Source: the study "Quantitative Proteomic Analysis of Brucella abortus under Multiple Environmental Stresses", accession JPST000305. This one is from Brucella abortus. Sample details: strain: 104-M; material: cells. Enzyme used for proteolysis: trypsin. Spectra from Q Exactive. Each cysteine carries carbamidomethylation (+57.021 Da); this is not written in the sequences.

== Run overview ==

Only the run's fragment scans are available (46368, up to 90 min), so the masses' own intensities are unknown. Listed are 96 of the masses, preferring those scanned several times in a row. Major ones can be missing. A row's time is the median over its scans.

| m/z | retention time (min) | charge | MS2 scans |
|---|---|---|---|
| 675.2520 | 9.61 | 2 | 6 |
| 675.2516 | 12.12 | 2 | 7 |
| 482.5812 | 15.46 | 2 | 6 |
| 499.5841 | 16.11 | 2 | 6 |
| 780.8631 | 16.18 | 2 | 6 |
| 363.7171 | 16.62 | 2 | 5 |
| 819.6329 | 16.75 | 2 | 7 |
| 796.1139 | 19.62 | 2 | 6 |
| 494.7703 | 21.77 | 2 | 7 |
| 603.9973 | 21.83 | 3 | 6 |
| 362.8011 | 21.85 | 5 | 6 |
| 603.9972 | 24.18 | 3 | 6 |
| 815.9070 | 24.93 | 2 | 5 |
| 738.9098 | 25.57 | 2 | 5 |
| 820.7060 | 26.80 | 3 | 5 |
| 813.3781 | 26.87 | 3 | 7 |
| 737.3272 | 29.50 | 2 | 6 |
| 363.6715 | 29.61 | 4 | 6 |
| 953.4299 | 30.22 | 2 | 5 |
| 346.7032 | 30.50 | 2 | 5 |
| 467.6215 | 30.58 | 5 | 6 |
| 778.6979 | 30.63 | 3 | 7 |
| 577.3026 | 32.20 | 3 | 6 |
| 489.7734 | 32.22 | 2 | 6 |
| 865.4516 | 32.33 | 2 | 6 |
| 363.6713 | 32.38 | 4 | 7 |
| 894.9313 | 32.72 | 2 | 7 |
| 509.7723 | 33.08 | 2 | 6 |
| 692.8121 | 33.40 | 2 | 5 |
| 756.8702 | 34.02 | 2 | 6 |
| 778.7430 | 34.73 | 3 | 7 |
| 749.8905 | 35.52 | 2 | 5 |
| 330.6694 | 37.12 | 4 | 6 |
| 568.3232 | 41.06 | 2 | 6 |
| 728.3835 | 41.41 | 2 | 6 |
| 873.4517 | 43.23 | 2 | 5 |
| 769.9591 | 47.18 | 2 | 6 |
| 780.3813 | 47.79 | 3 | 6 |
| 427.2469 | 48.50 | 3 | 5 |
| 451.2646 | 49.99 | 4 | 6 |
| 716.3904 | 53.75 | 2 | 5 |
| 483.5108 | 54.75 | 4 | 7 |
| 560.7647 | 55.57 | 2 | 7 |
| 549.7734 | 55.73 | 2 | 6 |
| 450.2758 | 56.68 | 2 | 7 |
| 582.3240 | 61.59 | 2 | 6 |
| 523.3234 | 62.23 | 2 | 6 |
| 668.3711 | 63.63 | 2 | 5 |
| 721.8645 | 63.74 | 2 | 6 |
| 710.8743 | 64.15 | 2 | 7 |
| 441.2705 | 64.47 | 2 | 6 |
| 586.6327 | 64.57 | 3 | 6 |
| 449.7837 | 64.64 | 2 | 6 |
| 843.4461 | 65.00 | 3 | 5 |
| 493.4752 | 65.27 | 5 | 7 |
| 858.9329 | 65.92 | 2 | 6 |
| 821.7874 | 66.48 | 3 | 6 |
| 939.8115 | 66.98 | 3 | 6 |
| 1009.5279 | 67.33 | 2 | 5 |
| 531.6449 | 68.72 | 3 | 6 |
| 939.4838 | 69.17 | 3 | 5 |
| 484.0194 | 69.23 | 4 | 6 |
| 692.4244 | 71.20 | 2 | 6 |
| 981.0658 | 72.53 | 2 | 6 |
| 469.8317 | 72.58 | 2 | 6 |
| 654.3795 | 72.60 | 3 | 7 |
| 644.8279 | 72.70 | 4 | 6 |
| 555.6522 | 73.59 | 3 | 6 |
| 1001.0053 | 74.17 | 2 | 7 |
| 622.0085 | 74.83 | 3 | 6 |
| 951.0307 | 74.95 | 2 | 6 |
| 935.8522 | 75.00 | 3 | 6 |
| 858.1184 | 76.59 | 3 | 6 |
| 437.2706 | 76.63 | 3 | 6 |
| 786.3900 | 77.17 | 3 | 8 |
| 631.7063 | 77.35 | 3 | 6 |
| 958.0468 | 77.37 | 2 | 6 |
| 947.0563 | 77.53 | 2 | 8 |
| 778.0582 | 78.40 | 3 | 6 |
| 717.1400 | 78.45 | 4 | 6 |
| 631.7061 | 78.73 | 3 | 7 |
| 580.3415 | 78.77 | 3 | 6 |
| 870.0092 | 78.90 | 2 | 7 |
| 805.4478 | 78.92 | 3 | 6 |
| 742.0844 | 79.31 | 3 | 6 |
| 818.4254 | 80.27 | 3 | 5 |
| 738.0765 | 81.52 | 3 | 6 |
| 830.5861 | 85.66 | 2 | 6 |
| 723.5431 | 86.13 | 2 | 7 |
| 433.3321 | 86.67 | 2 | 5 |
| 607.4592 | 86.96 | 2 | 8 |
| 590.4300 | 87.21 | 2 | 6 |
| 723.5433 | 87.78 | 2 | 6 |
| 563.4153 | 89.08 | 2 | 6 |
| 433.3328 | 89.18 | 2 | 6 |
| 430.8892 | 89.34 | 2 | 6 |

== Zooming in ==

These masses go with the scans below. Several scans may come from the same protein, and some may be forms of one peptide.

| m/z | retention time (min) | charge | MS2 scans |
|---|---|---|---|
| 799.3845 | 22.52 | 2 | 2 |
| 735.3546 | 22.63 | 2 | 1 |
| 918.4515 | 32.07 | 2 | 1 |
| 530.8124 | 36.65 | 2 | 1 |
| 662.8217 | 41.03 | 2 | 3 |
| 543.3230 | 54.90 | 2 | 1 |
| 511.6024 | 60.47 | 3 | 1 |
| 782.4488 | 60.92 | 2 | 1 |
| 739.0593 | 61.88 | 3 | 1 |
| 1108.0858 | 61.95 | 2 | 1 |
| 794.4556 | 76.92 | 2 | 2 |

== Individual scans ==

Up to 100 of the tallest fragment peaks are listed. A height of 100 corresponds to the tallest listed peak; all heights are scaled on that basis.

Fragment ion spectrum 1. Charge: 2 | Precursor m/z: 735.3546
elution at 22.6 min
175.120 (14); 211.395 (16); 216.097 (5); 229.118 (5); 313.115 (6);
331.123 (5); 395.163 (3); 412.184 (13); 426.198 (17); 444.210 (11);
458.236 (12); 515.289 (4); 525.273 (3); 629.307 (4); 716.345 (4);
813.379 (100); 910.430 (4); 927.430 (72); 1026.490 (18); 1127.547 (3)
Peak assignments:
m/z 175.120: y1
m/z 458.236: y4
m/z 629.307: y6
m/z 716.345: y7
m/z 813.379: y8
m/z 927.430: y9
m/z 1026.490: y10
m/z 1127.547: y11
m/z 229.118: b2
m/z 444.210: b4
m/z 426.198: b4-H2O
m/z 525.273: b5-H2O
m/z 216.097: int(NT)
m/z 313.115: int(DNT-H2O)
m/z 331.123: int(DNT)
Candidates:
- IDNTVNPSGNPADR, 99%

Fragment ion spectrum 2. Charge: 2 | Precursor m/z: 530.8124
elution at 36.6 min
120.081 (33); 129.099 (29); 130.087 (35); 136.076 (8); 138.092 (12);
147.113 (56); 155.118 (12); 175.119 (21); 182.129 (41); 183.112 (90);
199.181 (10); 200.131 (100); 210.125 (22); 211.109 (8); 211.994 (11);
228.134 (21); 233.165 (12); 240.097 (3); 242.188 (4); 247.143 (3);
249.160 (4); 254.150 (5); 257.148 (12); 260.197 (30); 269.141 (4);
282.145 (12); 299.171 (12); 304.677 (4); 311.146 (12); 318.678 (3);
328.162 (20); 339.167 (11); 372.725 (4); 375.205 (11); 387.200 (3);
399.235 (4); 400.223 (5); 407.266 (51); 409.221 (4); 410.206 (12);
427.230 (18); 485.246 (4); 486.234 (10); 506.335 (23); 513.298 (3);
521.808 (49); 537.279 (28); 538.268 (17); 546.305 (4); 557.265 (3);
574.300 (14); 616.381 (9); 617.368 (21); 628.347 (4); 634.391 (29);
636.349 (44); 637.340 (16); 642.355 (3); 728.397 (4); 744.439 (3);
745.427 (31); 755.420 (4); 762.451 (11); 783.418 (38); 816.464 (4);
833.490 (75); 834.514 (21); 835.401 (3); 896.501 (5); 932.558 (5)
Peak assignments:
m/z 147.113: y1
m/z 260.197: y2
m/z 407.266: y3
m/z 506.335: y4
m/z 634.391: y5
m/z 762.451: y6
m/z 833.490: y7
m/z 932.558: y8
m/z 228.134: b2
m/z 299.171: b3
m/z 427.230: b4
m/z 130.087: y1-NH3
m/z 242.188: y2-H2O
m/z 617.368: y5-NH3
m/z 745.427: y6-NH3
m/z 816.464: y7-NH3
m/z 210.125: b2-H2O
m/z 211.109: b2-NH3
m/z 282.145: b3-NH3
m/z 409.221: b4-H2O
m/z 410.206: b4-NH3
m/z 537.279: b5-H2O
m/z 538.268: b5-NH3
m/z 636.349: b6-H2O
m/z 783.418: b7-H2O
m/z 896.501: b8-H2O
m/z 399.235: a4
m/z 521.808: prec-H2O(2+)
m/z 247.143: int(VF)
m/z 328.162: int(AQQ)
m/z 375.205: int(QVF)
m/z 120.081: imm. F
Candidates:
- QVAQQVFIK, 99%

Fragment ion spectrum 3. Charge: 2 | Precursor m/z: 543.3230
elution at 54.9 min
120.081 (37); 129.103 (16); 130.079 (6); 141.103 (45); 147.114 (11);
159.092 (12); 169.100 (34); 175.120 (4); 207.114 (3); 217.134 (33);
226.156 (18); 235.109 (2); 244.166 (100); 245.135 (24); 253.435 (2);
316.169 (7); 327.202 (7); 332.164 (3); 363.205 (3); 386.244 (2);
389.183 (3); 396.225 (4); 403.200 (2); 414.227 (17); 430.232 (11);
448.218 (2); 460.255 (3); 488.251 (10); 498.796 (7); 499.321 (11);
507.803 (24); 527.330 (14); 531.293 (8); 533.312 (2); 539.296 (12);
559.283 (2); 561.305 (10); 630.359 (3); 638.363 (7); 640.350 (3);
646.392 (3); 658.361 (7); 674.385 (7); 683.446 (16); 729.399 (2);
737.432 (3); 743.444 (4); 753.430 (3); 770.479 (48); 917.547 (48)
Peak assignments:
m/z 147.114: y1
m/z 244.166: y2
m/z 683.446: y7
m/z 770.479: y8
m/z 917.547: y9
m/z 507.803: y10(2+)
m/z 169.100: b2
m/z 316.169: b3
m/z 403.200: b4
m/z 559.283: b6
m/z 729.399: b8
m/z 129.103: y1-H2O
m/z 226.156: y2-H2O
m/z 498.796: y10-H2O(2+)
m/z 141.103: a2
m/z 531.293: a6
m/z 207.114: int(FS-CO)
m/z 235.109: int(FS)
m/z 327.202: int(GVIG)
m/z 332.164: int(PFS)
m/z 389.183: int(PFSG)
m/z 488.251: int(PFSGV)
m/z 120.081: imm. F
Candidates:
- APFSGVIGIPK, 99%

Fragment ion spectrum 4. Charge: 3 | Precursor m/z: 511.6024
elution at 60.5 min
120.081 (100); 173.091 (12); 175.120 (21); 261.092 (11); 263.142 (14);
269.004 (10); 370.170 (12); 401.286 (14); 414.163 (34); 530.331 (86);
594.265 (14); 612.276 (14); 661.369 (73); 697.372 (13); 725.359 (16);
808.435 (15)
Peak assignments:
m/z 175.120: y1
m/z 401.286: y3
m/z 530.331: y4
m/z 661.369: y5
m/z 808.435: y6
m/z 612.276: b7
m/z 725.359: b8
m/z 594.265: b7-H2O
m/z 261.092: int(ME)
m/z 120.081: imm. F
Candidates:
- AASHSTGLFMEILR, 90%

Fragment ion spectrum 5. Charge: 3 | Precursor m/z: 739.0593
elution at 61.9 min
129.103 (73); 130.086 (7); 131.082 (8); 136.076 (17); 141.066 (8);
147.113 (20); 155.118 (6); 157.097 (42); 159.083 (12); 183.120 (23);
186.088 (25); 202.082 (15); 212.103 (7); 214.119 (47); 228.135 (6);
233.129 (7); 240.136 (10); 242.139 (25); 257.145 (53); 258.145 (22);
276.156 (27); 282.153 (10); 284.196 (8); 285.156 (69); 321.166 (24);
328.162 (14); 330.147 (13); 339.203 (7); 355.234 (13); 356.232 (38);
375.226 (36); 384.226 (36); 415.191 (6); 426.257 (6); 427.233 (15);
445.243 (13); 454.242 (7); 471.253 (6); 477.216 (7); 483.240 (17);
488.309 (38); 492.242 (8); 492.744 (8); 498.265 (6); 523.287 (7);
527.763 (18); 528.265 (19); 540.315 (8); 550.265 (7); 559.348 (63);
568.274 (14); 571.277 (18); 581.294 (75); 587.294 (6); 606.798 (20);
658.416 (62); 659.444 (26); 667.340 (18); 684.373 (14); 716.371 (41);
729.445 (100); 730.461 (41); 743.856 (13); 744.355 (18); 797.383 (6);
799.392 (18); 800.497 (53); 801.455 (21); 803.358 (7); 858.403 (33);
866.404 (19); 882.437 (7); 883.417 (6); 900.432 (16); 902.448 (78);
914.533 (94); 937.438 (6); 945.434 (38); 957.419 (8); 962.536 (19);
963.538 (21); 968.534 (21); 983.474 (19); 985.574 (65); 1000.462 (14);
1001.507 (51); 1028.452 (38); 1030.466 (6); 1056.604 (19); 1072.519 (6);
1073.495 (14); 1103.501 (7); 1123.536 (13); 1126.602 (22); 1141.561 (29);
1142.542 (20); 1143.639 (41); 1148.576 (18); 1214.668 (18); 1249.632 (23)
Peak assignments:
m/z 147.113: y1
m/z 276.156: y2
m/z 375.226: y3
m/z 488.309: y4
m/z 559.348: y5
m/z 658.416: y6
m/z 729.445: y7
m/z 800.497: y8
m/z 914.533: y9
m/z 985.574: y10
m/z 1056.604: y11
m/z 1143.639: y12
m/z 1214.668: y13
m/z 157.097: b2
m/z 214.119: b3
m/z 285.156: b4
m/z 384.226: b5
m/z 471.253: b6
m/z 684.373: b8
m/z 799.392: b9
m/z 900.432: b10
m/z 1001.507: b11
m/z 1072.519: b12
m/z 130.086: y1-NH3
m/z 258.145: y2-H2O
m/z 968.534: y10-NH3
m/z 1126.602: y12-NH3
m/z 568.274: b7-NH3
m/z 667.340: b8-NH3
m/z 882.437: b10-H2O
m/z 883.417: b10-NH3
m/z 983.474: b11-H2O
m/z 1141.561: b13-H2O
m/z 1142.542: b13-NH3
m/z 129.103: a2
m/z 356.232: a5
m/z 186.088: int(AN)
m/z 202.082: int(SN)
m/z 228.135: int(VGA)
m/z 284.196: int(VAL)
m/z 328.162: int(AANA)
m/z 355.234: int(AVAL)
Candidates:
- GVGAVSNVDTTASAANAAVALVEK, 99%

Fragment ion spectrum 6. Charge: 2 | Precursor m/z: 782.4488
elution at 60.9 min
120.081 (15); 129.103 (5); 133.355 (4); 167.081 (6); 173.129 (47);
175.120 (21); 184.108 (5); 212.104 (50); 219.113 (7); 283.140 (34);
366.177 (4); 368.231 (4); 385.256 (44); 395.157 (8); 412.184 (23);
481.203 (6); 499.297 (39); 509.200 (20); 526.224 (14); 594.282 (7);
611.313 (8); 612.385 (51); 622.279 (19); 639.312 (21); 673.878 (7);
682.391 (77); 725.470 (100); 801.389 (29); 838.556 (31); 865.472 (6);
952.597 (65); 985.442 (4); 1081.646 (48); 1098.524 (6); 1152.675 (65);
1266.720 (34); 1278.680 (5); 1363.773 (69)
Peak assignments:
m/z 175.120: y1
m/z 385.256: y3
m/z 499.297: y4
m/z 612.385: y5
m/z 725.470: y6
m/z 838.556: y7
m/z 952.597: y8
m/z 1081.646: y9
m/z 1152.675: y10
m/z 1266.720: y11
m/z 1363.773: y12
m/z 682.391: y12(2+)
m/z 368.231: y3-NH3
m/z 673.878: y12-NH3(2+)
m/z 173.129: a2
m/z 184.108: int(PN-CO)
m/z 212.104: int(PN)
m/z 283.140: int(PNA)
m/z 412.184: int(PNAE)
m/z 526.224: int(PNAEN)
m/z 639.312: int(PNAENI)
Candidates:
- TVPNAENILLNPIR, 99%

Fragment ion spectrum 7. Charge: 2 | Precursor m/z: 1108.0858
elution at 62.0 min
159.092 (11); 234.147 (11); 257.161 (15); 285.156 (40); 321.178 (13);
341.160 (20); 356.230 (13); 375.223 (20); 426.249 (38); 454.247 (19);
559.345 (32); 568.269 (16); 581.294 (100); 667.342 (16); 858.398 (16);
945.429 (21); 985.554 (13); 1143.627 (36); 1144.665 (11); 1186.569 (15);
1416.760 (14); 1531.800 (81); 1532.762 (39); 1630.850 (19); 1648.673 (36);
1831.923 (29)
Same neutral mass as scan 5, in a different charge state and at about the same time. Shared peaks include that scan's b4, y3, y5, y10 and y12.
Peak assignments:
m/z 375.223: y3
m/z 559.345: y5
m/z 985.554: y10
m/z 1143.627: y12
m/z 1416.760: y15
m/z 1531.800: y16
m/z 1630.850: y17
m/z 1831.923: y19
m/z 285.156: b4
m/z 568.269: b7-NH3
m/z 667.342: b8-NH3
m/z 257.161: a4
Candidates:
- GVGAVSNVDTTASAANAAVALVEK, 90%

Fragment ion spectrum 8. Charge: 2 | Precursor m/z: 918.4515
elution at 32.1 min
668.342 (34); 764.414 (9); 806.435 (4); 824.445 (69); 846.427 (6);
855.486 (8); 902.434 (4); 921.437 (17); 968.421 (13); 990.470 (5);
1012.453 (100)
Peak assignments: -
Candidates: no peptide assigned

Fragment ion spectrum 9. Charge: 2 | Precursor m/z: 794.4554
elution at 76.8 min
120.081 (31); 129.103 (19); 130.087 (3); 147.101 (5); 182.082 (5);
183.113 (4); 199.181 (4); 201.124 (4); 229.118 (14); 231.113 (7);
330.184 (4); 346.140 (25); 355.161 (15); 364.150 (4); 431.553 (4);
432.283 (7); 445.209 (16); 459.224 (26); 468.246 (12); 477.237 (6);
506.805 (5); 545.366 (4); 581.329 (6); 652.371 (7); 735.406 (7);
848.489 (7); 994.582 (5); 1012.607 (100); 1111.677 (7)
Peak assignments:
m/z 432.283: y4
m/z 545.366: y5
m/z 1012.607: y9
m/z 506.805: y9(2+)
m/z 1111.677: y10
m/z 229.118: b2
m/z 477.237: b4
m/z 129.103: y1-H2O
m/z 130.087: y1-NH3
m/z 994.582: y9-H2O
m/z 459.224: b4-H2O
m/z 201.124: a2
m/z 346.140: int(DFT-H2O)
m/z 355.161: int(PEQ)
m/z 364.150: int(DFT)
m/z 468.246: int(PEQL)
m/z 581.329: int(PEQLL)
m/z 652.371: int(PEQLLA)
m/z 120.081: imm. F
Candidates:
- IDFTVPEQLLATIK, 90%

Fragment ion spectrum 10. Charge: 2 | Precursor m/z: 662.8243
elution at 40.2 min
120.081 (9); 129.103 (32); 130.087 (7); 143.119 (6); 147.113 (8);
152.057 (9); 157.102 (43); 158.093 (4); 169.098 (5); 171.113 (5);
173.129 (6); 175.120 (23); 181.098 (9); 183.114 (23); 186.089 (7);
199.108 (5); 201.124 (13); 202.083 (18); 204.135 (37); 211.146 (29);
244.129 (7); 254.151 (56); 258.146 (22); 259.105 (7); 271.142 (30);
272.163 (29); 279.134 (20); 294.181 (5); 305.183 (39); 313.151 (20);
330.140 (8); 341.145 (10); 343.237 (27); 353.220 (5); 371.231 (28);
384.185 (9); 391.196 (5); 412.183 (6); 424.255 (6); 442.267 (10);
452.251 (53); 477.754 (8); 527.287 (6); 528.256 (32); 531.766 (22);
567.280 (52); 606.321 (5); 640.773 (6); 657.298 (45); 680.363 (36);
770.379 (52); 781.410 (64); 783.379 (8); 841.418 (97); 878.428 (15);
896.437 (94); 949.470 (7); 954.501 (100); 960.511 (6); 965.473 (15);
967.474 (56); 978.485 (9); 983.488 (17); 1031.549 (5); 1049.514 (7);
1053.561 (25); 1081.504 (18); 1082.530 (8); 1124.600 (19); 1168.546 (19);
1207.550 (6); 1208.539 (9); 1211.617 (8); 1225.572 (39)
Peak assignments:
m/z 147.113: y1
m/z 204.135: y2
m/z 305.183: y3
m/z 452.251: y4
m/z 567.280: y5
m/z 680.363: y6
m/z 781.410: y7
m/z 896.437: y8
m/z 967.474: y9
m/z 1168.546: y11
m/z 1225.572: y12
m/z 244.129: b3
m/z 130.087: y1-NH3
m/z 878.428: y8-H2O
m/z 949.470: y9-H2O
m/z 1208.539: y12-NH3
m/z 341.145: b4-NH3
m/z 412.183: b5-NH3
m/z 129.103: a2
m/z 259.105: int(GSN)
m/z 330.140: int(GSNA)
m/z 120.081: imm. F
Candidates:
- VGSNADTLDFTGK, 99%

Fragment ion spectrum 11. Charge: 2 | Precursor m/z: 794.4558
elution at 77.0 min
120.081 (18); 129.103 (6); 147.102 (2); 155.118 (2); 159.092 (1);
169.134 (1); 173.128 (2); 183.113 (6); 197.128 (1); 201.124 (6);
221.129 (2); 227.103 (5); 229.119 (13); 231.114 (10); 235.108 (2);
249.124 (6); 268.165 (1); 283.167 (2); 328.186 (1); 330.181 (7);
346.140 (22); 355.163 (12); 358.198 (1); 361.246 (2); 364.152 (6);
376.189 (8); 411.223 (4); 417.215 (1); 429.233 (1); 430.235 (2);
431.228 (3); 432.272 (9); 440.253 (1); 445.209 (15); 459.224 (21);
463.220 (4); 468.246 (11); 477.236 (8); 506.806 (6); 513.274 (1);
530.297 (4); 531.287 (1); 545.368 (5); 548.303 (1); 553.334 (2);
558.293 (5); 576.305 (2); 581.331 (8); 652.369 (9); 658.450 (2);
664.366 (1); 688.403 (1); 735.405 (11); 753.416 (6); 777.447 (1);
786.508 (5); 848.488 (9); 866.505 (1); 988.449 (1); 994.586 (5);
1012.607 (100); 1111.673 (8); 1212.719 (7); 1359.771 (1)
The same precursor as scan 9 and at about the same time. The peaks in common include that scan's b2, b4, y5, y9, y9(2+) and y10.
Peak assignments:
m/z 361.246: y3
m/z 545.368: y5
m/z 658.450: y6
m/z 786.508: y7
m/z 1012.607: y9
m/z 506.806: y9(2+)
m/z 1111.673: y10
m/z 1212.719: y11
m/z 229.119: b2
m/z 376.189: b3
m/z 477.236: b4
m/z 576.305: b5
m/z 129.103: y1-H2O
m/z 994.586: y9-H2O
m/z 459.224: b4-H2O
m/z 558.293: b5-H2O
m/z 201.124: a2
m/z 169.134: int(VP-CO)
m/z 197.128: int(VP)
m/z 221.129: int(FT-CO)
m/z 227.103: int(PE)
m/z 231.114: int(FT-H2O)
m/z 249.124: int(FT)
m/z 346.140: int(DFT-H2O)
m/z 355.163: int(PEQ)
m/z 364.152: int(DFT)
m/z 463.220: int(DFTV)
m/z 468.246: int(PEQL)
m/z 581.331: int(PEQLL)
m/z 652.369: int(PEQLLA)
m/z 120.081: imm. F
Candidates:
- IDFTVPEQLLATIK, 99%

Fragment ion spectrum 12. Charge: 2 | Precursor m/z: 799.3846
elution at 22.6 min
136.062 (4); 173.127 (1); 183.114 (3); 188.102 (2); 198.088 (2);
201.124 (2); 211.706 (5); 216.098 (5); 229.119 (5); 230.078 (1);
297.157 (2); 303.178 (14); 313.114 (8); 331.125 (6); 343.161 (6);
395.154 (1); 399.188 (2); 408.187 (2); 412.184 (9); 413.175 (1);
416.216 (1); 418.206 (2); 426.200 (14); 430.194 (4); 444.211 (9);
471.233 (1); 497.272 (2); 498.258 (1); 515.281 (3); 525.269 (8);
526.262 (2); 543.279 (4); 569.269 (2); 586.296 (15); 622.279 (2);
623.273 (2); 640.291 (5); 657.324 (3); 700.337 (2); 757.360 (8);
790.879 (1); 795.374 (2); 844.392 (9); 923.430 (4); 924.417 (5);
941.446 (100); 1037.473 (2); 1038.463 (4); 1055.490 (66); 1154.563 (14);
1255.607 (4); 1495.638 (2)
Relative to scan 1, this peptide measures about 128.06 Da heavier. The peaks in common include scan 1's b2 and b4. Moved by the same mass: that scan's y1 to 303.178 (y2 here), y4 to 586.296 (y5 here), y6 to 757.360 (y7 here), y7 to 844.392 (y8 here), y8 to 941.446 (y9 here).
Peak assignments:
m/z 303.178: y2
m/z 418.206: y3
m/z 586.296: y5
m/z 700.337: y6
m/z 757.360: y7
m/z 844.392: y8
m/z 941.446: y9
m/z 1055.490: y10
m/z 1154.563: y11
m/z 1255.607: y12
m/z 229.119: b2
m/z 343.161: b3
m/z 444.211: b4
m/z 543.279: b5
m/z 657.324: b6
m/z 471.233: y4-H2O
m/z 569.269: y5-NH3
m/z 923.430: y9-H2O
m/z 924.417: y9-NH3
m/z 1037.473: y10-H2O
m/z 1038.463: y10-NH3
m/z 426.200: b4-H2O
m/z 525.269: b5-H2O
m/z 640.291: b6-NH3
m/z 201.124: a2
m/z 416.216: a4
m/z 515.281: a5
m/z 188.102: int(NT-CO)
m/z 198.088: int(NT-H2O)
m/z 216.098: int(NT)
m/z 230.078: int(DN)
m/z 313.114: int(DNT-H2O)
m/z 331.125: int(DNT)
m/z 430.194: int(DNTV)
Candidates:
- IDNTVNPSGNPADRQ, 99%

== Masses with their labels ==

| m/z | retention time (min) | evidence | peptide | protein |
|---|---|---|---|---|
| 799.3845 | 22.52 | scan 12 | IDNTVNPSGNPADRQ | Uncharacterized protein (Q57D48) |
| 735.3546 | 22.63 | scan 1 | IDNTVNPSGNPADR | Uncharacterized protein (Q57D48) |
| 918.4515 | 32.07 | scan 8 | no label | - |
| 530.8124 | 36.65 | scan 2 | QVAQQVFIK | Uncharacterized protein (Q57D48) |
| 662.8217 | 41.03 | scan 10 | VGSNADTLDFTGK | Uncharacterized protein (Q57D48) |
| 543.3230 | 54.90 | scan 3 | APFSGVIGIPK | Uncharacterized protein (Q57D48) |
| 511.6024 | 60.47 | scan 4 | AASHSTGLFMEILR | PAP2 family protein (Q57E06) |
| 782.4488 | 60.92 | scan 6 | TVPNAENILLNPIR | PAP2 family protein (Q57E06) |
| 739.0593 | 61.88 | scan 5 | GVGAVSNVDTTASAANAAVALVEK | Uncharacterized protein (Q57D48) |
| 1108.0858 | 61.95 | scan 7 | GVGAVSNVDTTASAANAAVALVEK | Uncharacterized protein (Q57D48) |
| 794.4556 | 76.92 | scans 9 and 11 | IDFTVPEQLLATIK | Uncharacterized protein (Q57D48) |

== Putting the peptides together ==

- Scans 1, 2, 3, 5, 7, 9, 10, 11 and 12: 7 peptides of Uncharacterized protein (BruAb1_1095, Q57D48). These scans cover residues 133-156, 168-178, 202-215, 222-234, 323-331 and 368-382 of its 382 residues.
- Scans 4 and 6: 2 peptides of PAP2 family protein (BruAb1_0757, Q57E06). These scans cover residues 2-15 and 64-77 of its 255 residues.